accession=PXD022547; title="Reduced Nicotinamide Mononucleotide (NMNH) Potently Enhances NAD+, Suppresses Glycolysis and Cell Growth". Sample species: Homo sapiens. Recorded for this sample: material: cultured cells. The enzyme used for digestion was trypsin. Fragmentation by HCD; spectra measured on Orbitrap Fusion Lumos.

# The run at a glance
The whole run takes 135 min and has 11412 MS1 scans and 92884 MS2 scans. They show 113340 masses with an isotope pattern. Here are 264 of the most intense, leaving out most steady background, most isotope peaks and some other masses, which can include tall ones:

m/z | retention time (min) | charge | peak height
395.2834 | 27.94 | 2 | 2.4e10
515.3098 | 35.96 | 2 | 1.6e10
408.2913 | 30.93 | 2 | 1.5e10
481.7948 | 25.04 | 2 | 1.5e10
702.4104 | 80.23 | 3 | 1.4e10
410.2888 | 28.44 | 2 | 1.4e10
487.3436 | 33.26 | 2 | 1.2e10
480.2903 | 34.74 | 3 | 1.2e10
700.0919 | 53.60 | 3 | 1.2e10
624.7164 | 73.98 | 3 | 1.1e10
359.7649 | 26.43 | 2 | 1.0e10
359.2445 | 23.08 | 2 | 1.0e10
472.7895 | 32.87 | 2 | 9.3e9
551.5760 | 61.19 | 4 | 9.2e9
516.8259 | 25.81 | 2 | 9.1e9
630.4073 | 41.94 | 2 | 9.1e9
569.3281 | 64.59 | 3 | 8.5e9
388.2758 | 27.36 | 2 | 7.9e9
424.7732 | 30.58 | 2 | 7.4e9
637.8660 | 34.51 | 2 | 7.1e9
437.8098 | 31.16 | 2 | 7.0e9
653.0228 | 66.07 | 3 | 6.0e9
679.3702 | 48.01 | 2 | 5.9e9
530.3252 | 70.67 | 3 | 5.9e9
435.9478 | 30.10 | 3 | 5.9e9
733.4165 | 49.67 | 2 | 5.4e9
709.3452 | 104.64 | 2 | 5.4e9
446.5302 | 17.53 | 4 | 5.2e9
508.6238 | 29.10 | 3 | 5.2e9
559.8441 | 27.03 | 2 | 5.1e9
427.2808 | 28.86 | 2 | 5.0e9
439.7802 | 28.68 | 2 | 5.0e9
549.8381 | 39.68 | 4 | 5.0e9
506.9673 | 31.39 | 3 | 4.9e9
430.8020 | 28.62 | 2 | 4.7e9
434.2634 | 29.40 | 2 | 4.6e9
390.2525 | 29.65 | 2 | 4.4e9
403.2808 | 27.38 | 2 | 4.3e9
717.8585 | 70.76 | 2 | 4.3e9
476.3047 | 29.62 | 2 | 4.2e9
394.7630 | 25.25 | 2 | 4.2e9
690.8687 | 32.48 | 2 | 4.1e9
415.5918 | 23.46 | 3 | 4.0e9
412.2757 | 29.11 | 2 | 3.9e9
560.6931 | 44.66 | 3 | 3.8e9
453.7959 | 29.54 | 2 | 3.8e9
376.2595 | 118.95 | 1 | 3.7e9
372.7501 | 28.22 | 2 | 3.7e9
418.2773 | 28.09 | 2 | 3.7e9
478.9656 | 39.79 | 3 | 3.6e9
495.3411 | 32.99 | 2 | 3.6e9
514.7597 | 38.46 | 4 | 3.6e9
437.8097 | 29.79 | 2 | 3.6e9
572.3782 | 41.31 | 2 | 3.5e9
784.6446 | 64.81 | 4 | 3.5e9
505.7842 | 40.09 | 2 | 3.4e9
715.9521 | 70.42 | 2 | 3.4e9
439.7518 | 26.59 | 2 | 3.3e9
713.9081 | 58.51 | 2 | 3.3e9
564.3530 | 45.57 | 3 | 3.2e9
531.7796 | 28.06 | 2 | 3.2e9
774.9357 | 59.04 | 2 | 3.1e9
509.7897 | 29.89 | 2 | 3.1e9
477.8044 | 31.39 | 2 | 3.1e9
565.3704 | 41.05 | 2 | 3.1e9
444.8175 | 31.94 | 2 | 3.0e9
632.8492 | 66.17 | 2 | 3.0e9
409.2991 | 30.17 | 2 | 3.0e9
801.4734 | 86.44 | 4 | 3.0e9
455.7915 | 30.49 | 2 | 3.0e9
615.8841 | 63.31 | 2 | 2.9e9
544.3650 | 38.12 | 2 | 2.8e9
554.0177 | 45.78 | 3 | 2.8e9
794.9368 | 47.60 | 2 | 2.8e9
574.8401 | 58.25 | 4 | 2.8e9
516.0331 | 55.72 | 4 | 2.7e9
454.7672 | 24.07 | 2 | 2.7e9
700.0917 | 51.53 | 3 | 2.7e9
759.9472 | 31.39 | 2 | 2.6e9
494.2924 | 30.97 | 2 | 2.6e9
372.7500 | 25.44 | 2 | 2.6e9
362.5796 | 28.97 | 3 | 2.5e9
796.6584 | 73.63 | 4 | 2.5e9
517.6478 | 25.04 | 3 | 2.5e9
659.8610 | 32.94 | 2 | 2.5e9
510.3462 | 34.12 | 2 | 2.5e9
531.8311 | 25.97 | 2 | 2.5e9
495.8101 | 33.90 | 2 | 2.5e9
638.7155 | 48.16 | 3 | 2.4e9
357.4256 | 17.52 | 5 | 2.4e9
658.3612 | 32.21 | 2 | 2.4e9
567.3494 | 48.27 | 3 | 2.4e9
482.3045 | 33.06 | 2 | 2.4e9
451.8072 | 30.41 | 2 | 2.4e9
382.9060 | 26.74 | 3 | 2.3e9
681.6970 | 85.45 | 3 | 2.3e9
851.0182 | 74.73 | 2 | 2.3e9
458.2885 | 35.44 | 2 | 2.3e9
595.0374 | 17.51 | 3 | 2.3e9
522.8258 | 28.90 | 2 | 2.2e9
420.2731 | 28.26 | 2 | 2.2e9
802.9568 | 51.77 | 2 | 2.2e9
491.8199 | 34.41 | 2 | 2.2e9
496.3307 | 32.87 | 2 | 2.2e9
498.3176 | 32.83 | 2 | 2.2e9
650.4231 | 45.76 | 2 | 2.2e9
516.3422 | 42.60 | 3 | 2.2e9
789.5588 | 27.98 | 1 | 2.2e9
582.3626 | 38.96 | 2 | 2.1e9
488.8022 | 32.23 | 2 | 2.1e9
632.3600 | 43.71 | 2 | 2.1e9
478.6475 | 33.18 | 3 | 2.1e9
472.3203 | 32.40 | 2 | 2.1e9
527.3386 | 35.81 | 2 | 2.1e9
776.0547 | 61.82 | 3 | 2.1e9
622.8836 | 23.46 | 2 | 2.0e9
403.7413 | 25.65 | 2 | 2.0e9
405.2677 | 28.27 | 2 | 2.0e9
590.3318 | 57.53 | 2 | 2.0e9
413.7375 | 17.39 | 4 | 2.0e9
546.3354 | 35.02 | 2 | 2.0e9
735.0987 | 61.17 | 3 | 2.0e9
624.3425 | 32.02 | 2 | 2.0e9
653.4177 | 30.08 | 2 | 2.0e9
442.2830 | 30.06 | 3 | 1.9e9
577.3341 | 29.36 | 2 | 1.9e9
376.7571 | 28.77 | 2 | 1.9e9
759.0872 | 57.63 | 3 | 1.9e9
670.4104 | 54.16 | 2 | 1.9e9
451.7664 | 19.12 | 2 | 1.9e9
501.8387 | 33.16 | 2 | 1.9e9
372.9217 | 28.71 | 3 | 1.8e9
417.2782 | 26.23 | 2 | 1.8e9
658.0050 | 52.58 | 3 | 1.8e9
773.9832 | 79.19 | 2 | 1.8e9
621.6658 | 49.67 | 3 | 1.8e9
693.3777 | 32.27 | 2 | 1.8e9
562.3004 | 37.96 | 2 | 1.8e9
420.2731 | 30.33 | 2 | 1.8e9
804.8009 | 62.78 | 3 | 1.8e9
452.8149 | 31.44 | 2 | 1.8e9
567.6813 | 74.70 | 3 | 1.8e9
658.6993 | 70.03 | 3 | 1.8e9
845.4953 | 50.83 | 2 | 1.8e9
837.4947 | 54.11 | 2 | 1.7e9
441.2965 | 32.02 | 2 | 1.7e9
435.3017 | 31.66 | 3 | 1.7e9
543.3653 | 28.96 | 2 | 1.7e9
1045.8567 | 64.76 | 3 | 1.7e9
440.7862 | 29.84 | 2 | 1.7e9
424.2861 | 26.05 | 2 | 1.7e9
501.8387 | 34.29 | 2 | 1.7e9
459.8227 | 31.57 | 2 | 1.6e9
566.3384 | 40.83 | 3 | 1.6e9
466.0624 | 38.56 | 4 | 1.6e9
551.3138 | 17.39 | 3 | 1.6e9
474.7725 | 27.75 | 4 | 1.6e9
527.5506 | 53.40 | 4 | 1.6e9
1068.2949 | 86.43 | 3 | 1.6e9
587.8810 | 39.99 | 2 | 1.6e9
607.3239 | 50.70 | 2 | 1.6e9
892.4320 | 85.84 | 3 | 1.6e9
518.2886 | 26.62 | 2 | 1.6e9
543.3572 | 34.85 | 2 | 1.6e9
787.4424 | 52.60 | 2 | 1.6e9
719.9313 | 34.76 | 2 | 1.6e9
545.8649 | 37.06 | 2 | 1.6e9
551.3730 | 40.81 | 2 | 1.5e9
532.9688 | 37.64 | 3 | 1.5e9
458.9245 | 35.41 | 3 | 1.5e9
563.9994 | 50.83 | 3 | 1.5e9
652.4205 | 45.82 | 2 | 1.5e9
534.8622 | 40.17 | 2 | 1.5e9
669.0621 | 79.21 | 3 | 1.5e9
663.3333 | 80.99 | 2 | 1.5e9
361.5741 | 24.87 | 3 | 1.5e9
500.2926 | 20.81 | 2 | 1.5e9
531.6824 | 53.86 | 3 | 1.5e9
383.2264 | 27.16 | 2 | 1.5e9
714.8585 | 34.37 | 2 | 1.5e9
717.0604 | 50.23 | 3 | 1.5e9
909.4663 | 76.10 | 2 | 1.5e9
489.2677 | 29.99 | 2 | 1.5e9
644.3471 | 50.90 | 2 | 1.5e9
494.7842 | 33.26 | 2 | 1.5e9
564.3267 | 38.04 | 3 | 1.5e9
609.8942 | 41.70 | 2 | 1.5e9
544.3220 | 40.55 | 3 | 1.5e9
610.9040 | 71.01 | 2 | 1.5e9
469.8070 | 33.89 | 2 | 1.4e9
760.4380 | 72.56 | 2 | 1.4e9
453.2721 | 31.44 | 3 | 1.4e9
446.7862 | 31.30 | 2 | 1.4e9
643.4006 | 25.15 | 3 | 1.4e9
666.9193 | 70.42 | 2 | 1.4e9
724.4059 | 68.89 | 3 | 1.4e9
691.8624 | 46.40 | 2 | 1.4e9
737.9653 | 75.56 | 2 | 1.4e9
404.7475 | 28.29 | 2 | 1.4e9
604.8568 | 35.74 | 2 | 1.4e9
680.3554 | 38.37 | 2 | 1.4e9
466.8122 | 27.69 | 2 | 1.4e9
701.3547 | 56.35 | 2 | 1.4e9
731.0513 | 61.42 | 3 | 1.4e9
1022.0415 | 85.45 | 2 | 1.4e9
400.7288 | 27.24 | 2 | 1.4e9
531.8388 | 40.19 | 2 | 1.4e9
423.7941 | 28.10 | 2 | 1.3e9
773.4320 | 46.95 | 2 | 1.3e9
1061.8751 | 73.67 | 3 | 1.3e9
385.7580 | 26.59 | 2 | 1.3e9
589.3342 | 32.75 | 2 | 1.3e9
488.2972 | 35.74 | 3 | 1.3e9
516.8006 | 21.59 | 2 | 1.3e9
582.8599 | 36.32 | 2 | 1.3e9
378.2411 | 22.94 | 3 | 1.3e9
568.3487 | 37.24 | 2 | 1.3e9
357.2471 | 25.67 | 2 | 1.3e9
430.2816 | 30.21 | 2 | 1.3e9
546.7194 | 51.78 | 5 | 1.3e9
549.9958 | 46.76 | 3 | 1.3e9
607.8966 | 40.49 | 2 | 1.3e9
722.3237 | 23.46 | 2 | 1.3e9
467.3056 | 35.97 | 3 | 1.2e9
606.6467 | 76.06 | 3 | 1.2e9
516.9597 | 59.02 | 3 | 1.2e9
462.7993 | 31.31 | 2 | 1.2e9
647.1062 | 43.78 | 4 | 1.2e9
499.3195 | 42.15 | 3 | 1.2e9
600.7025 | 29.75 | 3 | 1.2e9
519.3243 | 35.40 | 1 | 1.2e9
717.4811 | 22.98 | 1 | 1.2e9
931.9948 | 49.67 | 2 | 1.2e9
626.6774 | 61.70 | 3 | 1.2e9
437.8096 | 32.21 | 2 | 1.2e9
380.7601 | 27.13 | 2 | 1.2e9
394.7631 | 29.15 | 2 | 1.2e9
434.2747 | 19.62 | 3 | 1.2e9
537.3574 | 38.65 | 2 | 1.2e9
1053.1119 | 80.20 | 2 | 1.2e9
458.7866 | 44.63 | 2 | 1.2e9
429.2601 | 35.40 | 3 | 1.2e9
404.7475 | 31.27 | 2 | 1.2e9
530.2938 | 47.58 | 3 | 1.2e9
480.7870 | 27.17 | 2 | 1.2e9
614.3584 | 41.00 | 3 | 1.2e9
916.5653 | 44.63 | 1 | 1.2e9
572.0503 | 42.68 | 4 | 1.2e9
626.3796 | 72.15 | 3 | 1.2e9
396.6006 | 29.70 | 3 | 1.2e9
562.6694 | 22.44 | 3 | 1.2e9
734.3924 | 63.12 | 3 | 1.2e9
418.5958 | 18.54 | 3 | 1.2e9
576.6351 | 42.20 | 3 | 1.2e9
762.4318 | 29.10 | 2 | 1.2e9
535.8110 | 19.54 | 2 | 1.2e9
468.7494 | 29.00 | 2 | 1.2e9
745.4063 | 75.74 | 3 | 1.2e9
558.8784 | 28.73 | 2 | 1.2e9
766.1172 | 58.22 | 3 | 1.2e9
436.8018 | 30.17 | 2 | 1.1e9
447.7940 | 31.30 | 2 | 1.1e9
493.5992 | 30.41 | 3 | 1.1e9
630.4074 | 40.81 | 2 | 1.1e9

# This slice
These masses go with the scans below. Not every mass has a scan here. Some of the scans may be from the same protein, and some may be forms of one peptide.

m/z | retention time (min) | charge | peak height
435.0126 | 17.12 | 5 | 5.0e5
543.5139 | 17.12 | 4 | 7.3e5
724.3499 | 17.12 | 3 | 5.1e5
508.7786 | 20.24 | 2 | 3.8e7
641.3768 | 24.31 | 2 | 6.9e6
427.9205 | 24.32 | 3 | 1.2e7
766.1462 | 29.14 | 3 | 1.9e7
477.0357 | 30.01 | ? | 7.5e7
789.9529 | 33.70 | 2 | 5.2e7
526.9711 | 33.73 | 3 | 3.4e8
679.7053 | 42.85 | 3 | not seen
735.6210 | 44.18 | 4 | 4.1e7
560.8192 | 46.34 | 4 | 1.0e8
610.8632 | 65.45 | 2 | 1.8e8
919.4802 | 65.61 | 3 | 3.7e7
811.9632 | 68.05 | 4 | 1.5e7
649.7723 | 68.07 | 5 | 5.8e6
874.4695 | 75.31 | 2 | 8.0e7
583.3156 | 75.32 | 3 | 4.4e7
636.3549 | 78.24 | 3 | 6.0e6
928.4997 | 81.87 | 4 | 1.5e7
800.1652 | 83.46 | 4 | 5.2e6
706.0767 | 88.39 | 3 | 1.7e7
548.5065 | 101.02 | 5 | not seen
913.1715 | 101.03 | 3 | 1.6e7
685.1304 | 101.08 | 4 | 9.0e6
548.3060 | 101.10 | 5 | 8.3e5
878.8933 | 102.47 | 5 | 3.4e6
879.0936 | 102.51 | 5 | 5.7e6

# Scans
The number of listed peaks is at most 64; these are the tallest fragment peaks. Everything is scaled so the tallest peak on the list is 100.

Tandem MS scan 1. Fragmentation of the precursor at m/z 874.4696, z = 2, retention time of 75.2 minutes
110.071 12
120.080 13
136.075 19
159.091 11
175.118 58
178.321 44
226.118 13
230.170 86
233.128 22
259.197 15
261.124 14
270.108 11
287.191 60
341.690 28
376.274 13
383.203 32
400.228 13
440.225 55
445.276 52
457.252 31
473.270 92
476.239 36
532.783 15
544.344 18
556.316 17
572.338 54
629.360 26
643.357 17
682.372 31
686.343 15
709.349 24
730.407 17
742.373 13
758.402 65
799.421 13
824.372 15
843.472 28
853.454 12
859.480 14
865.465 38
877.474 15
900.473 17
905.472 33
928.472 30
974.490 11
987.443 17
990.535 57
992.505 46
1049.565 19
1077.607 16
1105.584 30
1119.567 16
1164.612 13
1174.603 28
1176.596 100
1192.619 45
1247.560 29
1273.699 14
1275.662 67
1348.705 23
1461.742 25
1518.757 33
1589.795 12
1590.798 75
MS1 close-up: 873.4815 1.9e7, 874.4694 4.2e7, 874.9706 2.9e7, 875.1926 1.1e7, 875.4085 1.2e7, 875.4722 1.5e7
Plausible peptides:
- (tmt)-GWVGEFSLSVGPQR | 99%
Fragment annotation:
| m/z | ion |
|---|---|
| 120.080 | F immonium |
| 159.091 | W immonium |
| 175.118 | y1 |
| 226.118 | int. PQ |
| 230.170 | intact tag |
| 259.197 | a1 |
| 287.191 | b1 |
| 383.203 | y3-NH3 |
| 400.228 | y3 |
| 440.225 | y4-NH3 |
| 445.276 | a2 |
| 457.252 | y4 |
| 473.270 | b2 |
| 544.344 | a3 |
| 556.316 | y5 |
| 572.338 | b3 |
| 629.360 | b4 |
| 643.357 | y6 |
| 730.407 | a5 |
| 758.402 | b5 |
| 843.472 | y8 |
| 865.465 | prec-H2O²⁺ |
| 877.474 | a6 |
| 905.472 | b6 |
| 974.490 | b7-H2O |
| 990.535 | y9 |
| 992.505 | b7 |
| 1105.584 | b8 |
| 1119.567 | y10 |
| 1174.603 | b9-H2O |
| 1176.596 | y11 |
| 1192.619 | b9 |
| 1275.662 | y12 |
| 1348.705 | b11 |
| 1461.742 | y13 |

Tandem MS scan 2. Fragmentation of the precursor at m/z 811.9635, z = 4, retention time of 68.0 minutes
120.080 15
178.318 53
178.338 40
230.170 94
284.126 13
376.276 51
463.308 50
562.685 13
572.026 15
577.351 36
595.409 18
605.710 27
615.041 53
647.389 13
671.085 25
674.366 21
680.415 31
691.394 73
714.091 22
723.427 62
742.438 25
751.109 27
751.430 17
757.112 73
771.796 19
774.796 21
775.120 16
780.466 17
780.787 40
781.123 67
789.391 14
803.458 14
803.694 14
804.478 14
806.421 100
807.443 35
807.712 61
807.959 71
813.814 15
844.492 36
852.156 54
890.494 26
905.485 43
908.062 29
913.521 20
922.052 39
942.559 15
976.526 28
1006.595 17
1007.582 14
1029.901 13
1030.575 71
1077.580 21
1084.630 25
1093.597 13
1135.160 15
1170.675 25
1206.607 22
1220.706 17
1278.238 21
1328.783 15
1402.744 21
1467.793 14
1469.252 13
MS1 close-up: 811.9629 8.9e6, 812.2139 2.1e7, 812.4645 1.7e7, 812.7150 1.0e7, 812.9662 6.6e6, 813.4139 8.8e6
Plausible peptides:
- (tmt)-ILRPGGC(cam)LFLK(tmt)EPVETAVDNNSK(tmt) | 99%
Fragment annotation:
| m/z | ion |
|---|---|
| 120.080 | F immonium |
| 230.170 | intact tag |
| 376.276 | y1 |
| 463.308 | y2 |
| 572.026 | b11³⁺ |
| 577.351 | y3 |
| 595.409 | b3-NH3 |
| 615.041 | b12³⁺ |
| 647.389 | b13³⁺ |
| 674.366 | y4-NH3 |
| 680.415 | b14³⁺ |
| 691.394 | y4 |
| 723.427 | b15³⁺ |
| 757.112 | b16³⁺ |
| 780.787 | b17³⁺ |
| 781.123 | b17³⁺ iso1 |
| 789.391 | y5-NH3 |
| 806.421 | y5 |
| 807.712 | prec-NH3⁴⁺ |
| 807.959 | prec-NH3⁴⁺ iso1 |
| 813.814 | b18³⁺ |
| 852.156 | b19³⁺ |
| 905.485 | y6 |
| 922.052 | b12²⁺ |
| 976.526 | y7 |
| 1077.580 | y8 |
| 1084.630 | b15²⁺ |
| 1135.160 | b16²⁺ |
| 1170.675 | b17²⁺ |
| 1206.607 | y9 |
| 1402.744 | y11 |

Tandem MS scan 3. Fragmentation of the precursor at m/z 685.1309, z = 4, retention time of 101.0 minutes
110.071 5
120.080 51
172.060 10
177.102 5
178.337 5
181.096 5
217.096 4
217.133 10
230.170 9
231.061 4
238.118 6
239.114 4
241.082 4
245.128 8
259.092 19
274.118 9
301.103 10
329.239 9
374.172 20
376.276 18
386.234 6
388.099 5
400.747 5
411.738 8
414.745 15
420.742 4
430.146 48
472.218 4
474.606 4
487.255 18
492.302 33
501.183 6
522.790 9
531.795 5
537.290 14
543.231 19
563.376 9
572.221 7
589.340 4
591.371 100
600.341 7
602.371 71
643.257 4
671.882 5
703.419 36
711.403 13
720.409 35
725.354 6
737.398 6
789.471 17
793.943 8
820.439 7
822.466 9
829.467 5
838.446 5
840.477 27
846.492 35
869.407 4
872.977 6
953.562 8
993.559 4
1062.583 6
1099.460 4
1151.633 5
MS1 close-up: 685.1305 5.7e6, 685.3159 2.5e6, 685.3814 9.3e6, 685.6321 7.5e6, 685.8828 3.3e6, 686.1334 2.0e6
Plausible peptides:
- (tmt)-VYVPTGFSAFPFELLHTPEK(tmt) | 99%
Fragment annotation:
| m/z | ion |
|---|---|
| 110.071 | H immonium |
| 120.080 | F immonium |
| 217.133 | int. FP-CO |
| 230.170 | intact tag |
| 239.114 | int. HT |
| 245.128 | int. FP |
| 329.239 | b1 |
| 374.172 | int. PFE |
| 376.276 | y1 |
| 411.738 | y5-H2O²⁺ |
| 420.742 | y5²⁺ |
| 487.255 | int. PFEL |
| 492.302 | b2 |
| 563.376 | a3 |
| 589.340 | y8-H2O²⁺ |
| 591.371 | b3 |
| 600.341 | int. PFELL |
| 602.371 | y3 |
| 671.882 | y9²⁺ |
| 703.419 | y4 |
| 711.403 | y10-H2O²⁺ |
| 720.409 | y10²⁺ |
| 737.398 | int. PFELLH |
| 789.471 | b5 |
| 793.943 | y11²⁺ |
| 822.466 | y5-H2O |
| 829.467 | y12²⁺ |
| 840.477 | y5 |
| 846.492 | b6 |
| 872.977 | y13²⁺ |
| 953.562 | y6 |
| 993.559 | b7 |
| 1062.583 | b8-H2O |
| 1151.633 | b9 |

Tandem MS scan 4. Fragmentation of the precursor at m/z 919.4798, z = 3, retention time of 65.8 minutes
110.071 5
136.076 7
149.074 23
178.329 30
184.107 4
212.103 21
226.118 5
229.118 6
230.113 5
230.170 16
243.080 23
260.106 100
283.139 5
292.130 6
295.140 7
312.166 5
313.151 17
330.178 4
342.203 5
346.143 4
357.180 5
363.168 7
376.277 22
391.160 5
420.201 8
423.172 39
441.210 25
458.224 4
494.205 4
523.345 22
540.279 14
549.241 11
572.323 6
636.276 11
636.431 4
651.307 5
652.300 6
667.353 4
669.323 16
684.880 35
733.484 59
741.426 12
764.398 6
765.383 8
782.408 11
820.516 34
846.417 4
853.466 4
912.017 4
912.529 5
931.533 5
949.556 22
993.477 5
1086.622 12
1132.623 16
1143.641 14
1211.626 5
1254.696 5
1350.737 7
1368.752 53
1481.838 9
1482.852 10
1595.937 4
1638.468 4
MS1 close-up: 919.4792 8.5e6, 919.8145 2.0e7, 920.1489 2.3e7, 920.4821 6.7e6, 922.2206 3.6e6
Plausible peptides:
- MQYAPNTQVEILPQGHESPIFK(tmt) | 99%
Fragment annotation:
| m/z | ion |
|---|---|
| 110.071 | H immonium |
| 136.076 | Y immonium |
| 184.107 | int. PN-CO |
| 212.103 | int. PN |
| 226.118 | int. PQ |
| 229.118 | int. VE |
| 230.113 | int. TQ |
| 230.170 | intact tag |
| 243.080 | b2-NH3 |
| 260.106 | b2 |
| 283.139 | int. APN |
| 292.130 | int. QY |
| 295.140 | int. PNT-H2O |
| 313.151 | int. PNT |
| 342.203 | int. VEI |
| 357.180 | int. QVE |
| 363.168 | int. QYA |
| 376.277 | y1 |
| 420.201 | int. PQGH |
| 423.172 | b3 |
| 441.210 | int. PNTQ |
| 458.224 | int. TQVE |
| 494.205 | b4 |
| 523.345 | y2 |
| 540.279 | int. PNTQV |
| 549.241 | int. PQGHE |
| 572.323 | y8²⁺ |
| 636.276 | int. PQGHES |
| 636.431 | y3 |
| 669.323 | int. PNTQVE |
| 684.880 | y10²⁺ |
| 733.484 | y4 |
| 741.426 | y11²⁺ |
| 820.516 | y5 |
| 912.017 | y14²⁺ |
| 949.556 | y6 |
| 1086.622 | y7 |
| 1143.641 | y8 |
| 1350.737 | y10-H2O |
| 1368.752 | y10 |
| 1481.838 | y11 |
| 1482.852 | y11 iso1 |

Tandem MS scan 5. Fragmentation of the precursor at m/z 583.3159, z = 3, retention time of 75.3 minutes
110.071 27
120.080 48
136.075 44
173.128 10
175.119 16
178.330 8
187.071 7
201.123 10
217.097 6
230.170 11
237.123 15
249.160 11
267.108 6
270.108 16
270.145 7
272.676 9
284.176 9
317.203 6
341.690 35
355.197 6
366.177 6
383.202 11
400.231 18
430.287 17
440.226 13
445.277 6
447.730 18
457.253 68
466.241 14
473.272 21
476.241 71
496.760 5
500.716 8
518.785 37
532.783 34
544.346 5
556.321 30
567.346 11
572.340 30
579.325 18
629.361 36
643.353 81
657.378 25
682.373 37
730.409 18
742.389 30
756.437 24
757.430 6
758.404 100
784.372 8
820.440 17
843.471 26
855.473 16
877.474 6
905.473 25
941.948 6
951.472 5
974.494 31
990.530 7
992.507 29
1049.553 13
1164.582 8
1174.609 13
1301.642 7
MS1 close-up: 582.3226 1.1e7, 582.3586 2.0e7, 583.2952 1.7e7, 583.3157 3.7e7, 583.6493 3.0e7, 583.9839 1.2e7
The same neutral mass as scan 1, in a different charge state and at about the same time. Recurring here: that scan's b7, y1, y3, y4, y5, y6, y8 and y9.
Plausible peptides:
- (tmt)-GWVGEFSLSVGPQR | 99%
Fragment annotation:
| m/z | ion |
|---|---|
| 120.080 | F immonium |
| 173.128 | int. SL-CO |
| 175.119 | y1 |
| 187.071 | int. GE |
| 201.123 | int. SL |
| 230.170 | intact tag |
| 383.202 | y3-NH3 |
| 400.231 | y3 |
| 440.226 | y4-NH3 |
| 445.277 | a2 |
| 457.253 | y4 |
| 473.272 | b2 |
| 544.346 | a3 |
| 556.321 | y5 |
| 572.340 | b3 |
| 629.361 | b4 |
| 643.353 | y6 |
| 730.409 | a5 |
| 756.437 | y7 |
| 758.404 | b5 |
| 843.471 | y8 |
| 877.474 | a6 |
| 905.473 | b6 |
| 974.494 | b7-H2O |
| 990.530 | y9 |
| 992.507 | b7 |
| 1174.609 | b9-H2O |

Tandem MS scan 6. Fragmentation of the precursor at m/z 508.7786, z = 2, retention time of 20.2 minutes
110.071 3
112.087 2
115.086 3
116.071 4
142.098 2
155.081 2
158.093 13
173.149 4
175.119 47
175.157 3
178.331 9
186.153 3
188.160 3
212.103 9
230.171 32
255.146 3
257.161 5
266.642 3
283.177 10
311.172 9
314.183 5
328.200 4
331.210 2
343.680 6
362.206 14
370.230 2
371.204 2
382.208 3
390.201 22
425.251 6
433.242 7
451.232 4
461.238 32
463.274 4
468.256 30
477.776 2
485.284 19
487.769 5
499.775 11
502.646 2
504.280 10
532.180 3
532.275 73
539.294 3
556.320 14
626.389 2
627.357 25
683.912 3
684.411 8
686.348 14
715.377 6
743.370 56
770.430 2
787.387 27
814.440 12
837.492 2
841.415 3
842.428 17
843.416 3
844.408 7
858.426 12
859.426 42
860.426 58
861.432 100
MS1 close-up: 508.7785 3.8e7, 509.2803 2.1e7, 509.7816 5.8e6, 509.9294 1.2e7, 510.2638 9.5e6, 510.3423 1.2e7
Plausible peptides:
- (tmt)-C(cam)AAPGGVR | 99%
Fragment annotation:
| m/z | ion |
|---|---|
| 112.087 | R-NH3 immonium |
| 155.081 | int. PG |
| 158.093 | y1-NH3 |
| 175.119 | y1 |
| 212.103 | int. PGG |
| 230.171 | intact tag |
| 257.161 | y2-NH3 |
| 311.172 | int. PGGV |
| 314.183 | y7²⁺ |
| 331.210 | y3 |
| 362.206 | a1 |
| 371.204 | y4-NH3 |
| 390.201 | b1 |
| 433.242 | a2 |
| 461.238 | b2 |
| 468.256 | y5-NH3 |
| 485.284 | y5 |
| 499.775 | prec-H2O²⁺ |
| 504.280 | a3 |
| 532.275 | b3 |
| 539.294 | y6-NH3 |
| 556.320 | y6 |
| 627.357 | y7 |
| 686.348 | b5 |
| 715.377 | a6 |
| 743.370 | b6 |

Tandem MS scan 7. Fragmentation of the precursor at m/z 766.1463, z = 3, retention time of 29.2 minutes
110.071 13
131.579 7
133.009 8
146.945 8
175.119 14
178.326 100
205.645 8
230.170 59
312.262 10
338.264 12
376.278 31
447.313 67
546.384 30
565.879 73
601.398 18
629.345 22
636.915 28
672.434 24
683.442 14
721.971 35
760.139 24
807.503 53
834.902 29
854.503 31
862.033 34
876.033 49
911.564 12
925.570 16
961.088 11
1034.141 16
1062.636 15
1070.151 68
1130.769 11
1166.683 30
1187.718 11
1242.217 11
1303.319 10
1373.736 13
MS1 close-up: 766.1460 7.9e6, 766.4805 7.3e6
Plausible peptides:
- (tmt)-AK(tmt)K(tmt)DAAAVGNHVAK(tmt) | 99%
Fragment annotation:
| m/z | ion |
|---|---|
| 110.071 | H immonium |
| 230.170 | intact tag |
| 376.278 | y1 |
| 447.313 | y2 |
| 546.384 | y3 |
| 565.879 | b4²⁺ |
| 601.398 | b5²⁺ |
| 636.915 | b6²⁺ |
| 672.434 | b7²⁺ |
| 683.442 | y4 |
| 721.971 | b8²⁺ |
| 760.139 | prec-H2O³⁺ |
| 807.503 | b10²⁺ |
| 854.503 | y6 |
| 876.033 | b11²⁺ |
| 925.570 | b12²⁺ |
| 961.088 | b13²⁺ |
| 1130.769 | b4 |
| 1166.683 | y10 |

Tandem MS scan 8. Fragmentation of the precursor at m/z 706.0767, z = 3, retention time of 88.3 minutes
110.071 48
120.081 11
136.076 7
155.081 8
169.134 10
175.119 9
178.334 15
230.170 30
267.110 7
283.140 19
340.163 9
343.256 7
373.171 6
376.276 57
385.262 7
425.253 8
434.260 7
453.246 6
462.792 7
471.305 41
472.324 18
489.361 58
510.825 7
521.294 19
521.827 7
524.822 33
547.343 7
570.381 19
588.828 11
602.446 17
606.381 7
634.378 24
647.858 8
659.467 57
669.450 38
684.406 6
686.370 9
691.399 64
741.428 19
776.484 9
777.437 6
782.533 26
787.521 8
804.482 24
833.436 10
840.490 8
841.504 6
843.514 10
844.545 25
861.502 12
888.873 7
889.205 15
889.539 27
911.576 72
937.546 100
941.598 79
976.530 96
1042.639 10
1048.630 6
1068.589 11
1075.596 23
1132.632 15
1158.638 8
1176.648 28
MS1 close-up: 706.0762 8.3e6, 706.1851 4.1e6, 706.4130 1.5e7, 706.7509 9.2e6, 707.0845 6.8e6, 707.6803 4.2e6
Plausible peptides:
- (tmt)-LQVVLEHMPVGPDAILR | 99%
Fragment annotation:
| m/z | ion |
|---|---|
| 110.071 | H immonium |
| 175.119 | y1 |
| 230.170 | intact tag |
| 343.256 | b1 |
| 471.305 | b2 |
| 472.324 | y4 |
| 524.822 | b7²⁺ |
| 570.381 | b3 |
| 669.450 | b4 |
| 684.406 | y6 |
| 741.428 | y7 |
| 782.533 | b5 |
| 840.490 | y8 |
| 911.576 | b6 |
| 937.546 | y9 |
| 1048.630 | b7 |
| 1068.589 | y10 |
Likely co-fragmented peptide: (tmt)-GFSIGIGDVTPGQGLLK(tmt) (3+, m/z 706.42): y1 376.276, b2 434.260, y2 489.361, b3 521.294, y3 602.446, b4 634.378, y4 659.467, b5 691.399, y5 787.521, b6 804.482, y6 844.545, b7 861.502, y7 941.598, b8 976.530, y8 1042.639, b9 1075.596, b10 1176.648

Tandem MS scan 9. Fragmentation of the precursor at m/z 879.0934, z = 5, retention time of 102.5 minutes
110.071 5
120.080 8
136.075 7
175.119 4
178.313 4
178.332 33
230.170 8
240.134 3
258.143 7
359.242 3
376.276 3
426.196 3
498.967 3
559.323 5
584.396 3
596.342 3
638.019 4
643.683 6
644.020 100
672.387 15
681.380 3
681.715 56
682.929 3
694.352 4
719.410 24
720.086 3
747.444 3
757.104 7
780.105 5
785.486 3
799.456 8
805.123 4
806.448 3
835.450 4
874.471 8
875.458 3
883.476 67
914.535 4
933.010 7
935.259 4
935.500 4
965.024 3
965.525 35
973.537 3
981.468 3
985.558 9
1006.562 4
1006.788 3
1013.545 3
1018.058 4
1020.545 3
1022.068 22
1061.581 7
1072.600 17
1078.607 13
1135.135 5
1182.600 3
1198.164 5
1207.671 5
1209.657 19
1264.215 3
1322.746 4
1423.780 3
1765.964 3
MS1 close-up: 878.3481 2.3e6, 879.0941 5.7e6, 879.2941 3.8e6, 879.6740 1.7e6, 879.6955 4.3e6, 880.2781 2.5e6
Plausible peptides:
- (tmt)-QLLQSAHK(tmt)ESSFDIILSGLVPGSTTLHSAEILAEIAR isolated at M+1 | 99%
Fragment annotation:
| m/z | ion |
|---|---|
| 110.071 | H immonium |
| 120.080 | F immonium |
| 175.119 | y1 |
| 230.170 | intact tag |
| 240.134 | int. LSG-H2O |
| 258.143 | int. LSG |
| 359.242 | y3 |
| 559.323 | y5 |
| 584.396 | b3 |
| 644.020 | b13³⁺ |
| 681.715 | b14³⁺ |
| 682.929 | b8²⁺ |
| 719.410 | b15³⁺ |
| 747.444 | b9²⁺ |
| 757.104 | b16³⁺ |
| 785.486 | y7 |
| 805.123 | b18³⁺ |
| 806.448 | y15²⁺ |
| 874.471 | y17-H2O²⁺ |
| 883.476 | y17²⁺ |
| 914.535 | y8 |
| 933.010 | y18²⁺ |
| 965.525 | b13²⁺ |
| 985.558 | y9 |
| 1013.545 | b14-NH3²⁺ |
| 1018.058 | y20²⁺ |
| 1022.068 | b14²⁺ |
| 1061.581 | y21²⁺ |
| 1072.600 | y10 |
| 1078.607 | b15²⁺ |
| 1135.135 | b16²⁺ |
| 1198.164 | b18-H2O²⁺ |
| 1209.657 | y11 |
| 1322.746 | y12 |
| 1423.780 | y13 |
| 1765.964 | y17 |

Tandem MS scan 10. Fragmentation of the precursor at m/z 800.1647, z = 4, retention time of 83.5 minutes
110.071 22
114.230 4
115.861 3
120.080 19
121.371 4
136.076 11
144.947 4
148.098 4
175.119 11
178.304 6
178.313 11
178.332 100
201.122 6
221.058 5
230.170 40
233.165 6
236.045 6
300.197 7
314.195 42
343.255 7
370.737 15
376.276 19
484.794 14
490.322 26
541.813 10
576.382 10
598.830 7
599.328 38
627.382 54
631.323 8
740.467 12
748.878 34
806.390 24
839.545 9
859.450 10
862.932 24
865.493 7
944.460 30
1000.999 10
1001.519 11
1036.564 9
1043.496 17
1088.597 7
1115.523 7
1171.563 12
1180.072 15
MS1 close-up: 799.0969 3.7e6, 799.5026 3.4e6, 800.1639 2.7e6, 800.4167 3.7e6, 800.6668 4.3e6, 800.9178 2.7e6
Plausible peptides:
- (tmt)-IFHIVENDLYIDFGGK(tmt)FHC(cam)VC(cam)R | 99%
Fragment annotation:
| m/z | ion |
|---|---|
| 110.071 | H immonium |
| 120.080 | F immonium |
| 136.076 | Y immonium |
| 175.119 | y1 |
| 230.170 | intact tag |
| 314.195 | b3²⁺ |
| 343.255 | b1 |
| 370.737 | b4²⁺ |
| 484.794 | b6²⁺ |
| 490.322 | b2 |
| 541.813 | b7²⁺ |
| 599.328 | b8²⁺ |
| 627.382 | b3 |
| 740.467 | b4 |
| 748.878 | y10²⁺ |
| 806.390 | y11²⁺ |
| 862.932 | y12²⁺ |
| 944.460 | y13²⁺ |
| 1000.999 | y14²⁺ |
| 1180.072 | y17²⁺ |

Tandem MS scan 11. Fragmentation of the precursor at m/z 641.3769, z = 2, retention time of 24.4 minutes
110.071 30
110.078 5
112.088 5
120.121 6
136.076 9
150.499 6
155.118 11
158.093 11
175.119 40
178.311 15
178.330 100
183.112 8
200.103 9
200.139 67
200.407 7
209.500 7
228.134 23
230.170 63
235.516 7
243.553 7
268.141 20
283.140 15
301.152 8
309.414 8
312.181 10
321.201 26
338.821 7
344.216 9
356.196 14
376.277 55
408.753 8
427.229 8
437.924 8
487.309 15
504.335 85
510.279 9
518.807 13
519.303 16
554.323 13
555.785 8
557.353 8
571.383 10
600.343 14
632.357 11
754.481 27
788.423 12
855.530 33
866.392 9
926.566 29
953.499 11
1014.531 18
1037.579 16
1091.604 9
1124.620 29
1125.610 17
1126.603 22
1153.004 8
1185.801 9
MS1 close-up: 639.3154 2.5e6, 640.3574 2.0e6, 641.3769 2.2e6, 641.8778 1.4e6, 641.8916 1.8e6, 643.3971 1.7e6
Plausible peptides:
- NIQATLHQK(tmt) | 99%
Fragment annotation:
| m/z | ion |
|---|---|
| 110.071 | H immonium |
| 200.139 | a2 |
| 228.134 | b2 |
| 230.170 | intact tag |
| 283.140 | int. QAT-H2O |
| 301.152 | int. QAT |
| 356.196 | b3 |
| 376.277 | y1 |
| 427.229 | b4 |
| 487.309 | y2-NH3 |
| 504.335 | y2 |
| 518.807 | y7-H2O²⁺ |
| 519.303 | y7-NH3²⁺ |
| 754.481 | y4 |
| 855.530 | y5 |
| 926.566 | y6 |

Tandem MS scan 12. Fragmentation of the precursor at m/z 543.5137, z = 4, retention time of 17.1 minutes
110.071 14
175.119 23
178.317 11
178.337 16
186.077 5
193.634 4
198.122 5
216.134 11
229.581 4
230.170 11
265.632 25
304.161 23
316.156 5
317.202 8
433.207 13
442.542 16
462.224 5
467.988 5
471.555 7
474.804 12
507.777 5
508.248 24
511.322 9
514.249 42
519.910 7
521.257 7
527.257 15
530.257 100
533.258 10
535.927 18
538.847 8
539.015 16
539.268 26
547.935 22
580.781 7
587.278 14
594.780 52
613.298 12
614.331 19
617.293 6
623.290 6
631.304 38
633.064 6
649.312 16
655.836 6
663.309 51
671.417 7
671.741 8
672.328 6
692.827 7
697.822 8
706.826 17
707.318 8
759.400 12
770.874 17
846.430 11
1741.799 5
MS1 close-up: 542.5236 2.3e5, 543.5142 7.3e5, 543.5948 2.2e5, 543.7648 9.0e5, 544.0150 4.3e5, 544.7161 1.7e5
Plausible peptides:
- SPAEC(cam)REEHSK(tmt)TPEER | 90%
Fragment annotation:
| m/z | ion |
|---|---|
| 110.071 | H immonium |
| 175.119 | y1 |
| 230.170 | intact tag |
| 265.632 | y4²⁺ |
| 304.161 | y2 |
| 316.156 | y5²⁺ |
| 433.207 | y3 |
| 514.249 | b11³⁺ |
| 530.257 | y4 |
| 539.015 | prec-H2O⁴⁺ |
| 539.268 | prec-H2O⁴⁺ iso1 |
| 547.935 | b12³⁺ |
| 613.298 | y5-H2O |
| 631.304 | y5 |
| 770.874 | b11²⁺ |

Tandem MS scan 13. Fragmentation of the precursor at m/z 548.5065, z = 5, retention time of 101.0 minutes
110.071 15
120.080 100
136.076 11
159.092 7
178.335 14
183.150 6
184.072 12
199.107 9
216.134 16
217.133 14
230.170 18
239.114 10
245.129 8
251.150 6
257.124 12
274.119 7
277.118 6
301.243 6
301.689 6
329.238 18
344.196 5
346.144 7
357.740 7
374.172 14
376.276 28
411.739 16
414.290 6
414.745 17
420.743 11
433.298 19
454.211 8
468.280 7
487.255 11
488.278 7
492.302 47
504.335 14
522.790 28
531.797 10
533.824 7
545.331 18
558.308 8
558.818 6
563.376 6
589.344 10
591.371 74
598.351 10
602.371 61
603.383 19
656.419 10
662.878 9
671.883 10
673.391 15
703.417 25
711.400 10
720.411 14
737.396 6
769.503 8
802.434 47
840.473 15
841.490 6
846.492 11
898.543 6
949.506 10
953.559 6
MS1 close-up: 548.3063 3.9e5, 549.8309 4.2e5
Plausible peptides:
- (tmt)-VYVPTGFSAFPFELLHTPEK(tmt) isolated at M+1 | 99%
Fragment annotation:
| m/z | ion |
|---|---|
| 110.071 | H immonium |
| 120.080 | F immonium |
| 136.076 | Y immonium |
| 199.107 | int. PT |
| 217.133 | int. FP-CO |
| 230.170 | intact tag |
| 239.114 | int. HT |
| 245.129 | int. FP |
| 251.150 | int. LH |
| 277.118 | int. FE |
| 301.243 | a1 |
| 301.689 | y3²⁺ |
| 329.238 | b1 |
| 374.172 | int. PFE |
| 376.276 | y1 |
| 411.739 | y5-H2O²⁺ |
| 420.743 | y5²⁺ |
| 468.280 | y6-H2O²⁺ |
| 487.255 | int. PFEL |
| 492.302 | b2 |
| 533.824 | y7²⁺ |
| 563.376 | a3 |
| 589.344 | y8-H2O²⁺ |
| 591.371 | b3 |
| 598.351 | y8²⁺ |
| 602.371 | y3 |
| 662.878 | y9-H2O²⁺ |
| 671.883 | y9²⁺ |
| 703.417 | y4 |
| 711.400 | y10-H2O²⁺ |
| 720.411 | y10²⁺ |
| 737.396 | int. PFELLH |
| 840.473 | y5 |
| 846.492 | b6 |
| 953.559 | y6 |

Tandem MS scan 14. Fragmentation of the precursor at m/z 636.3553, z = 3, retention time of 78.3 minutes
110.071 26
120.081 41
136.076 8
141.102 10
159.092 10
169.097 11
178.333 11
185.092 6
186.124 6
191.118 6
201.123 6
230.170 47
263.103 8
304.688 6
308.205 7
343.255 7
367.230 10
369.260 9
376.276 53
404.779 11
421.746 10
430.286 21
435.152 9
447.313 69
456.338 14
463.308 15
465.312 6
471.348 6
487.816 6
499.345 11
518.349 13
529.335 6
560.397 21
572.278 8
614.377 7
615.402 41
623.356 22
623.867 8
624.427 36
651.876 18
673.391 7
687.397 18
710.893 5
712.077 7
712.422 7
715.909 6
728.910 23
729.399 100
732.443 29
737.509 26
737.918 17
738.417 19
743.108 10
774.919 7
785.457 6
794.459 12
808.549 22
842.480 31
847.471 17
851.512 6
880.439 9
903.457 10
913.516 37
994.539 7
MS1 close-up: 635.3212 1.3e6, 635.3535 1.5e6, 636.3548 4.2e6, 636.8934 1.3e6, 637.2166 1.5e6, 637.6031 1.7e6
Plausible peptides:
- (tmt)-SLPSDLAFN(deam)GDLAK(tmt) | 99%
Fragment annotation:
| m/z | ion |
|---|---|
| 120.081 | F immonium |
| 185.092 | int. PS |
| 230.170 | intact tag |
| 263.103 | int. FN(deam) |
| 376.276 | y1 |
| 430.286 | b2 |
| 435.152 | int. FN(deam)GD |
| 447.313 | y2 |
| 499.345 | a3 |
| 560.397 | y3 |
| 614.377 | b4 |
| 729.399 | b5 |
| 732.443 | y5 |
| 842.480 | b6 |
| 847.471 | y6 |
| 913.516 | b7 |
| 994.539 | y7 |

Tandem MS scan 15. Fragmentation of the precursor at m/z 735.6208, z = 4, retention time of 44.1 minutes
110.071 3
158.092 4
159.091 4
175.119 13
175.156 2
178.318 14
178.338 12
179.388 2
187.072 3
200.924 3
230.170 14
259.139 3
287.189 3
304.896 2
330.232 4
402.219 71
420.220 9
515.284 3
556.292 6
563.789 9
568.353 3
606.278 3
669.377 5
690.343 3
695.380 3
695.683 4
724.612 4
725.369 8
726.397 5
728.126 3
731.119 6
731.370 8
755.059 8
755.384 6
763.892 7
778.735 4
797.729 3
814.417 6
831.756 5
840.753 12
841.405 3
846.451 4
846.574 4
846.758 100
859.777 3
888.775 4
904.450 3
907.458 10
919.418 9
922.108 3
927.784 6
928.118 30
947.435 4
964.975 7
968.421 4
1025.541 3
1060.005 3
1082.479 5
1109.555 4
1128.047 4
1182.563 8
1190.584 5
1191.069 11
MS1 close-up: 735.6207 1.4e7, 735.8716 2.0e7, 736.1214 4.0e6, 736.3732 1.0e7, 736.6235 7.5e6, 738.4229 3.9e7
Plausible peptides:
- (tmt)-GDPGLGERDWTSK(tmt)YGQGAGEGSTR | 99%
Fragment annotation:
| m/z | ion |
|---|---|
| 158.092 | y1-NH3 |
| 159.091 | W immonium |
| 175.119 | y1 |
| 187.072 | int. GE |
| 230.170 | intact tag |
| 259.139 | y2-NH3 |
| 287.189 | b1 |
| 402.219 | b2 |
| 420.220 | y4 |
| 556.292 | b4 |
| 563.789 | b9²⁺ |
| 606.278 | y6 |
| 669.377 | b5 |
| 695.683 | y17³⁺ |
| 726.397 | b6 |
| 731.119 | prec-H2O⁴⁺ |
| 731.370 | prec-NH3⁴⁺ |
| 755.059 | b17³⁺ |
| 755.384 | y13-NH3²⁺ |
| 763.892 | y13²⁺ |
| 778.735 | b18³⁺ |
| 797.729 | b19³⁺ |
| 814.417 | y14²⁺ |
| 840.753 | b20³⁺ |
| 846.758 | y22³⁺ |
| 888.775 | b22³⁺ |
| 907.458 | y15²⁺ |
| 919.418 | y10 |
| 964.975 | y16²⁺ |
| 1082.479 | y11 |
| 1109.555 | b9-NH3 |

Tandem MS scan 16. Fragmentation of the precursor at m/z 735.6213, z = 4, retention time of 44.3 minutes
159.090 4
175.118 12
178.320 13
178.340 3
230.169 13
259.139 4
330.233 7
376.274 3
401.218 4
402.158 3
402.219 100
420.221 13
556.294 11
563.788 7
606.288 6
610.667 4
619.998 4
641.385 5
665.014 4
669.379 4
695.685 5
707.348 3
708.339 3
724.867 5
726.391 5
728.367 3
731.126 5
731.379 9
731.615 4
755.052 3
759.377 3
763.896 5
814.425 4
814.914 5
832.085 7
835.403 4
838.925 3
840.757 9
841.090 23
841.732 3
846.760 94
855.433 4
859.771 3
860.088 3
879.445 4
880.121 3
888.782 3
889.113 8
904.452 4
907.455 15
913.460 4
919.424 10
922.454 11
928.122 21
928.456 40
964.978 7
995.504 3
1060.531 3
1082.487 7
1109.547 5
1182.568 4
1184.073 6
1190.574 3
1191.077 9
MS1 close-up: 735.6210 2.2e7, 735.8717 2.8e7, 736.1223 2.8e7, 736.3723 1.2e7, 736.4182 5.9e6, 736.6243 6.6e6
Same precursor as scan 15 and at about the same time. Shared peaks include that scan's y10, y11, y13²⁺, y14²⁺, y15²⁺, y16²⁺, y17³⁺ and y22³⁺.
Plausible peptides:
- (tmt)-GDPGLGERDWTSK(tmt)YGQGAGEGSTR | 99%
Fragment annotation:
| m/z | ion |
|---|---|
| 159.090 | W immonium |
| 175.118 | y1 |
| 230.169 | intact tag |
| 259.139 | y2-NH3 |
| 402.219 | b2 |
| 420.221 | y4 |
| 556.294 | b4 |
| 563.788 | b9²⁺ |
| 606.288 | y6 |
| 619.998 | b13³⁺ |
| 641.385 | a5 |
| 669.379 | b5 |
| 695.685 | y17³⁺ |
| 707.348 | b11²⁺ |
| 726.391 | b6 |
| 731.126 | prec-H2O⁴⁺ |
| 731.379 | prec-NH3⁴⁺ |
| 755.052 | b17³⁺ |
| 763.896 | y13²⁺ |
| 814.425 | y14²⁺ |
| 840.757 | b20³⁺ |
| 841.090 | b20³⁺ iso1 |
| 846.760 | y22³⁺ |
| 855.433 | b7 |
| 859.771 | b21³⁺ |
| 888.782 | b22³⁺ |
| 889.113 | b22³⁺ iso1 |
| 907.455 | y15²⁺ |
| 919.424 | y10 |
| 922.454 | b23³⁺ |
| 964.978 | y16²⁺ |
| 1082.487 | y11 |
| 1109.547 | b9-NH3 |
| 1184.073 | y20-NH3²⁺ |

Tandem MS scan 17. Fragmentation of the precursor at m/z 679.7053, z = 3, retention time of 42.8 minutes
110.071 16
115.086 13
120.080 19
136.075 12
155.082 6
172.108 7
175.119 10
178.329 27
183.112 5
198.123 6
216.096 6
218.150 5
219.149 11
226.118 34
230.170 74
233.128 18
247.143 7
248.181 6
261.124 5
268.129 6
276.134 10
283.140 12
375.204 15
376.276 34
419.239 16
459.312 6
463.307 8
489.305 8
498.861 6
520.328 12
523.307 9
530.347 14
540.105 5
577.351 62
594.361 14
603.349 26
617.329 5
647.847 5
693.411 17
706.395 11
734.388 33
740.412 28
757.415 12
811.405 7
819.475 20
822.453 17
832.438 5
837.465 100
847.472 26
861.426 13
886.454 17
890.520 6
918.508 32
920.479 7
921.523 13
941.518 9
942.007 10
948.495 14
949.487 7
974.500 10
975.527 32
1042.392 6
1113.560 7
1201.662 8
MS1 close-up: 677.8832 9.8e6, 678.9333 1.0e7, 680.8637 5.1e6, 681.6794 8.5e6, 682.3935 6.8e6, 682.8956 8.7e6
Plausible peptides:
- K(tmt)MNMLAGPQPYGGSK(tmt) | 99%
Fragment annotation:
| m/z | ion |
|---|---|
| 136.075 | Y immonium |
| 155.082 | int. GP |
| 198.123 | int. PQ-CO |
| 226.118 | int. PQ |
| 230.170 | intact tag |
| 233.128 | int. PY-CO |
| 261.124 | int. PY |
| 283.140 | int. GPQ |
| 376.276 | y1 |
| 419.239 | y6²⁺ |
| 463.307 | y2 |
| 489.305 | b2 |
| 520.328 | y3 |
| 577.351 | y4 |
| 603.349 | b3 |
| 706.395 | a4 |
| 734.388 | b4 |
| 740.412 | y5 |
| 819.475 | a5 |
| 837.465 | y6 |
| 847.472 | b5 |
| 890.520 | a6 |
| 918.508 | b6 |
| 948.495 | y7-NH3 |
| 975.527 | b7 |

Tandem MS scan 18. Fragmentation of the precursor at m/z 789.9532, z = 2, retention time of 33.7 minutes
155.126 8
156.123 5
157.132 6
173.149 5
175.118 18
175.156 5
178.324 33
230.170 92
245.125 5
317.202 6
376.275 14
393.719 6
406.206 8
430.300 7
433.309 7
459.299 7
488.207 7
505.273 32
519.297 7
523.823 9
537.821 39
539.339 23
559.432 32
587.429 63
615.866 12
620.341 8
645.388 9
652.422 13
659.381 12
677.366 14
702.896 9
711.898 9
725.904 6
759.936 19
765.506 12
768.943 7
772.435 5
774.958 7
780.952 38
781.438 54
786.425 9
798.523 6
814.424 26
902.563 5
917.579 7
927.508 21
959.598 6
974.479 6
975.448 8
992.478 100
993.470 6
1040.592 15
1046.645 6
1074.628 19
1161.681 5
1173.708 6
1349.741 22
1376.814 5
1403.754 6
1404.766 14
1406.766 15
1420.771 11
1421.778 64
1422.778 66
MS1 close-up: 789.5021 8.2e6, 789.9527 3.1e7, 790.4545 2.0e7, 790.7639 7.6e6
Plausible peptides:
- (tmt)-K(tmt)PNFEVGSSR | 99%
Fragment annotation:
| m/z | ion |
|---|---|
| 175.118 | y1 |
| 230.170 | intact tag |
| 245.125 | y2-NH3 |
| 406.206 | y4 |
| 505.273 | y5 |
| 537.821 | b5²⁺ |
| 559.432 | a1 |
| 587.429 | b1 |
| 615.866 | b7²⁺ |
| 659.381 | b8²⁺ |
| 702.896 | b9²⁺ |
| 780.952 | prec-H2O²⁺ |
| 781.438 | prec-NH3²⁺ |
| 798.523 | b3 |
| 974.479 | y9-H2O |
| 975.448 | y9-NH3 |
| 992.478 | y9 |
| 1046.645 | a5 |
| 1074.628 | b5 |
| 1173.708 | b6 |

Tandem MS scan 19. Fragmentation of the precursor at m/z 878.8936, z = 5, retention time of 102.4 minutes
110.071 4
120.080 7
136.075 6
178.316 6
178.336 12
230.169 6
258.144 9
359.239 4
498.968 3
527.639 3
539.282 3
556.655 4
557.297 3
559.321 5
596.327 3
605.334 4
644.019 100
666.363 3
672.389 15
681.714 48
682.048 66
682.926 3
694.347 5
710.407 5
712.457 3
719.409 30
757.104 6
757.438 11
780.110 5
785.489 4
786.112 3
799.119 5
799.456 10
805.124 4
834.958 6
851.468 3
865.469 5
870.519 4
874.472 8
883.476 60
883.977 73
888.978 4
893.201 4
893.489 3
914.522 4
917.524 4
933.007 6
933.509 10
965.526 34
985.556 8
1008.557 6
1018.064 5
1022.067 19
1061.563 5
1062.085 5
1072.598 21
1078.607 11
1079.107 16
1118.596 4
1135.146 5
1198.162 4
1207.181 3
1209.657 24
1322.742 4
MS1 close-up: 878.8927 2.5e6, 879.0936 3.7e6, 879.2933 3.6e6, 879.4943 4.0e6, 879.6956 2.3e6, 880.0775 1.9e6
Plausible peptides:
- (tmt)-QLLQSAHK(tmt)ESSFDIILSGLVPGSTTLHSAEILAEIAR | 99%
Fragment annotation:
| m/z | ion |
|---|---|
| 110.071 | H immonium |
| 120.080 | F immonium |
| 230.169 | intact tag |
| 258.144 | int. LSG |
| 359.239 | y3 |
| 527.639 | b10³⁺ |
| 556.655 | b11³⁺ |
| 557.297 | int. PGSTTL |
| 559.321 | y5 |
| 596.327 | y11-H2O²⁺ |
| 605.334 | y11²⁺ |
| 644.019 | b13³⁺ |
| 681.714 | b14³⁺ |
| 682.048 | b14³⁺ iso1 |
| 682.926 | b8²⁺ |
| 712.457 | b4 |
| 719.409 | b15³⁺ |
| 757.104 | b16³⁺ |
| 757.438 | b16³⁺ iso1 |
| 785.489 | y7 |
| 786.112 | b17³⁺ |
| 805.124 | b18³⁺ |
| 834.958 | y16²⁺ |
| 870.519 | b6 |
| 874.472 | y17-H2O²⁺ |
| 883.476 | y17²⁺ |
| 883.977 | y17²⁺ iso1 |
| 914.522 | y8 |
| 933.007 | y18²⁺ |
| 933.509 | y18²⁺ iso1 |
| 965.526 | b13²⁺ |
| 985.556 | y9 |
| 1018.064 | y20²⁺ |
| 1022.067 | b14²⁺ |
| 1061.563 | y21²⁺ |
| 1072.598 | y10 |
| 1078.607 | b15²⁺ |
| 1079.107 | b15²⁺ iso1 |
| 1135.146 | b16²⁺ |
| 1198.162 | b18-H2O²⁺ |
| 1207.181 | b18²⁺ |
| 1209.657 | y11 |
| 1322.742 | y12 |

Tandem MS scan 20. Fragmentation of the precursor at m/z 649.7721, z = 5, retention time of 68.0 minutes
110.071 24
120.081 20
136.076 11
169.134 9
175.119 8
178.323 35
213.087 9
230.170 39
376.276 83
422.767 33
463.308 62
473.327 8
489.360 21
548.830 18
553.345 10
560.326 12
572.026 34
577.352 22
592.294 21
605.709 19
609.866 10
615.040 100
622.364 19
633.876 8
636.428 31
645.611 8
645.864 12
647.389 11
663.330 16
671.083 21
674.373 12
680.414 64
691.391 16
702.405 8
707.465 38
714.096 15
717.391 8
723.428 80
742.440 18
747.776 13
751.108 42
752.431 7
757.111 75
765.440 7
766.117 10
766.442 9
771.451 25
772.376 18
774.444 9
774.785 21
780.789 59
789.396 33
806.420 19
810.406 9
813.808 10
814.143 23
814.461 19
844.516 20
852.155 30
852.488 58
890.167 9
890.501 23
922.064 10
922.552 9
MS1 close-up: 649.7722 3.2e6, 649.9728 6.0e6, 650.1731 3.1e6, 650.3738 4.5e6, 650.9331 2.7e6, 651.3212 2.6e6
The same neutral mass as scan 2, in a different charge state and at about the same time. Shared peaks include scan 2's b17³⁺, b18³⁺, b19³⁺, y1, y2, y3, y4 and y5.
Plausible peptides:
- (tmt)-ILRPGGC(cam)LFLK(tmt)EPVETAVDNNSK(tmt) | 99%
Fragment annotation:
| m/z | ion |
|---|---|
| 120.081 | F immonium |
| 230.170 | intact tag |
| 376.276 | y1 |
| 463.308 | y2 |
| 548.830 | b8²⁺ |
| 560.326 | y3-NH3 |
| 572.026 | b11³⁺ |
| 577.352 | y3 |
| 615.040 | b12³⁺ |
| 622.364 | b9²⁺ |
| 647.389 | b13³⁺ |
| 674.373 | y4-NH3 |
| 680.414 | b14³⁺ |
| 691.391 | y4 |
| 723.428 | b15³⁺ |
| 757.111 | b16³⁺ |
| 780.789 | b17³⁺ |
| 789.396 | y5-NH3 |
| 806.420 | y5 |
| 813.808 | b18³⁺ |
| 814.143 | b18³⁺ iso1 |
| 852.155 | b19³⁺ |
| 852.488 | b19³⁺ iso1 |
| 890.167 | b20³⁺ |
| 890.501 | b20³⁺ iso1 |
| 922.064 | b12²⁺ |

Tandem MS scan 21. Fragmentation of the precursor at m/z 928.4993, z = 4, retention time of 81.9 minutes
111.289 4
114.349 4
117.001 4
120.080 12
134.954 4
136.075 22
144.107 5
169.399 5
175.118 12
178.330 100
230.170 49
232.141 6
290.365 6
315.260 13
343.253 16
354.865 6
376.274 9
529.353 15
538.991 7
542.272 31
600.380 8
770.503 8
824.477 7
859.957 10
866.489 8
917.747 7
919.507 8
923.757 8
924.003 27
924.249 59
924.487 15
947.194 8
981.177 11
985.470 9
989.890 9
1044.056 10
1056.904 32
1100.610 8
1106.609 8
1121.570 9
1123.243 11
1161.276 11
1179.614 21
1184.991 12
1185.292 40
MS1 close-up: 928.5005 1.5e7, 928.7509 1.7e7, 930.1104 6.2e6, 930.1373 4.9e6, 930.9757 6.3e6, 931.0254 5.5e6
Plausible peptides:
- (tmt)-ISVLQNNYEK(tmt)SQETFK(tmt)QLQSDFYGR isolated at M+1 | 90%
Fragment annotation:
| m/z | ion |
|---|---|
| 120.080 | F immonium |
| 136.075 | Y immonium |
| 175.118 | y1 |
| 230.170 | intact tag |
| 232.141 | y2 |
| 315.260 | a1 |
| 343.253 | b1 |
| 529.353 | b3 |
| 542.272 | y4 |
| 770.503 | b5 |
| 824.477 | b10²⁺ |
| 859.957 | y12²⁺ |
| 866.489 | b16³⁺ |
| 923.757 | prec-H2O⁴⁺ |
| 924.003 | prec-NH3⁴⁺ |
| 924.249 | prec-NH3⁴⁺ iso1 |
| 924.487 | y13²⁺ |
| 985.470 | y8 |
| 1056.904 | b21³⁺ |
| 1123.243 | y24³⁺ |

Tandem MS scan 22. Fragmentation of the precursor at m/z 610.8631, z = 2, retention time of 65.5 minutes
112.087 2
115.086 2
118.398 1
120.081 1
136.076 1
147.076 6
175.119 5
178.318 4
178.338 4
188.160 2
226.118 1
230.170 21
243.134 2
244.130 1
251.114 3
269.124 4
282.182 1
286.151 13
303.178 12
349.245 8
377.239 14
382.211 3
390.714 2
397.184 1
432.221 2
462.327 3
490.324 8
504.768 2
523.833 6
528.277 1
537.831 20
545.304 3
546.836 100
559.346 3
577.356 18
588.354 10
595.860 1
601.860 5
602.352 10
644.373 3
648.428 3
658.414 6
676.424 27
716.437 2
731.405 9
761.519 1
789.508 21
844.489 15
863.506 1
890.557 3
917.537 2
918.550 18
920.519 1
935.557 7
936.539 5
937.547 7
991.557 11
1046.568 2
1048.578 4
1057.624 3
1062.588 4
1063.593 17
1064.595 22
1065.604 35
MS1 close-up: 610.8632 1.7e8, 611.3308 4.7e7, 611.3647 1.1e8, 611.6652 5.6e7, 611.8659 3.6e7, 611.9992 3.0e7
Plausible peptides:
- (tmt)-FLSVLERQ | 99%
Fragment annotation:
| m/z | ion |
|---|---|
| 112.087 | R-NH3 immonium |
| 120.081 | F immonium |
| 147.076 | y1 |
| 230.170 | intact tag |
| 243.134 | int. LE |
| 286.151 | y2-NH3 |
| 303.178 | y2 |
| 349.245 | a1 |
| 377.239 | b1 |
| 432.221 | y3 |
| 462.327 | a2 |
| 490.324 | b2 |
| 528.277 | y4-NH3 |
| 537.831 | b7²⁺ |
| 545.304 | y4 |
| 559.346 | b3-H2O |
| 577.356 | b3 |
| 601.860 | prec-H2O²⁺ |
| 602.352 | prec-NH3²⁺ |
| 644.373 | y5 |
| 648.428 | a4 |
| 658.414 | b4-H2O |
| 676.424 | b4 |
| 731.405 | y6 |
| 789.508 | b5 |
| 844.489 | y7 |
| 890.557 | a6 |
| 918.550 | b6 |
| 1057.624 | b7-NH3 |

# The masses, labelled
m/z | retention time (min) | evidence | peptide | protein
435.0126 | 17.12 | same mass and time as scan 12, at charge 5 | SPAEC(cam)REEHSK(tmt)TPEER | TNKS1BP1
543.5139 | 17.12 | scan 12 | SPAEC(cam)REEHSK(tmt)TPEER | TNKS1BP1
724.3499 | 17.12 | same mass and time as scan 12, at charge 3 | SPAEC(cam)REEHSK(tmt)TPEER | TNKS1BP1
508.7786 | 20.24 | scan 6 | (tmt)-C(cam)AAPGGVR | TNKS1BP1
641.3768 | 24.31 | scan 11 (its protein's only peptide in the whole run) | NIQATLHQK(tmt) | EEA1 (rests on one peptide)
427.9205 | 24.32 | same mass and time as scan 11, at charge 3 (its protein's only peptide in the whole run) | NIQATLHQK(tmt) | EEA1 (rests on one peptide)
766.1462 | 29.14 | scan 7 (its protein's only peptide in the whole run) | (tmt)-AK(tmt)K(tmt)DAAAVGNHVAK(tmt) | NAE1 (rests on one peptide)
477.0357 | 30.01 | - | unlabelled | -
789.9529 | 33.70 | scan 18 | (tmt)-K(tmt)PNFEVGSSR | CIAPIN1
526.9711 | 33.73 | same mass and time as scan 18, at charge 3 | (tmt)-K(tmt)PNFEVGSSR | CIAPIN1
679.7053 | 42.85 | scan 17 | K(tmt)MNMLAGPQPYGGSK(tmt) | TNKS1BP1
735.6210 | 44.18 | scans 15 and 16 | (tmt)-GDPGLGERDWTSK(tmt)YGQGAGEGSTR | TNKS1BP1
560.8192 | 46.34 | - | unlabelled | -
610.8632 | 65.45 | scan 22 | (tmt)-FLSVLERQ | EPHX1
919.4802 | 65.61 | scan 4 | MQYAPNTQVEILPQGHESPIFK(tmt) | CAPG
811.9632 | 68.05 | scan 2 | (tmt)-ILRPGGC(cam)LFLK(tmt)EPVETAVDNNSK(tmt) | CIAPIN1
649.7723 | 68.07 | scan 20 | (tmt)-ILRPGGC(cam)LFLK(tmt)EPVETAVDNNSK(tmt) | CIAPIN1
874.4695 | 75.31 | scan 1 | (tmt)-GWVGEFSLSVGPQR | TNKS1BP1
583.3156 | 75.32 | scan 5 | (tmt)-GWVGEFSLSVGPQR | TNKS1BP1
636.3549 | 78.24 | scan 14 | (tmt)-SLPSDLAFN(deam)GDLAK(tmt) | TNKS1BP1
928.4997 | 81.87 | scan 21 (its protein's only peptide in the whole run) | (tmt)-ISVLQNNYEK(tmt)SQETFK(tmt)QLQSDFYGR isolated at M+1 | EEA1 (rests on one peptide)
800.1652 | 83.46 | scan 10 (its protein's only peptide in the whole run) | (tmt)-IFHIVENDLYIDFGGK(tmt)FHC(cam)VC(cam)R | MRPS28 (rests on one peptide)
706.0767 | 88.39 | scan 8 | (tmt)-LQVVLEHMPVGPDAILR | BAG6
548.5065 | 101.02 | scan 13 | (tmt)-VYVPTGFSAFPFELLHTPEK(tmt) isolated at M+1 | EPHX1
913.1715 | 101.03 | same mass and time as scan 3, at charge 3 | (tmt)-VYVPTGFSAFPFELLHTPEK(tmt) | EPHX1
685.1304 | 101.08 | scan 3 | (tmt)-VYVPTGFSAFPFELLHTPEK(tmt) | EPHX1
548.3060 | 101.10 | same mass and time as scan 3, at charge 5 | (tmt)-VYVPTGFSAFPFELLHTPEK(tmt) | EPHX1
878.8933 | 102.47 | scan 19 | (tmt)-QLLQSAHK(tmt)ESSFDIILSGLVPGSTTLHSAEILAEIAR | CIAPIN1
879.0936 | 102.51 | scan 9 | (tmt)-QLLQSAHK(tmt)ESSFDIILSGLVPGSTTLHSAEILAEIAR isolated at M+1 | CIAPIN1

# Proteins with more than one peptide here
- Scans 1, 5, 6, 12, 14, 15, 16 and 17: 6 peptides of 182 kDa tankyrase-1-binding protein (TNKS1BP1, Q9C0C2). These scans cover residues 80-94, 136-143, 228-257, 765-788 and 1085-1098 of its 1729 residues.
- Scans 2, 9, 18, 19 and 20: 3 peptides of Anamorsin (CIAPIN1, Q6FI81). These scans cover residues 49-108 and 163-172 of its 312 residues.
- Scans 3, 13 and 22: 2 peptides of Epoxide hydrolase 1 (EPHX1, P07099). These scans cover residues 392-411 and 448-455 of its 455 residues.
- Scans 11 and 21: 2 peptides of Early endosome antigen 1 (EEA1, Q15075). These scans cover residues 334-342 and 1014-1038 of its 1411 residues.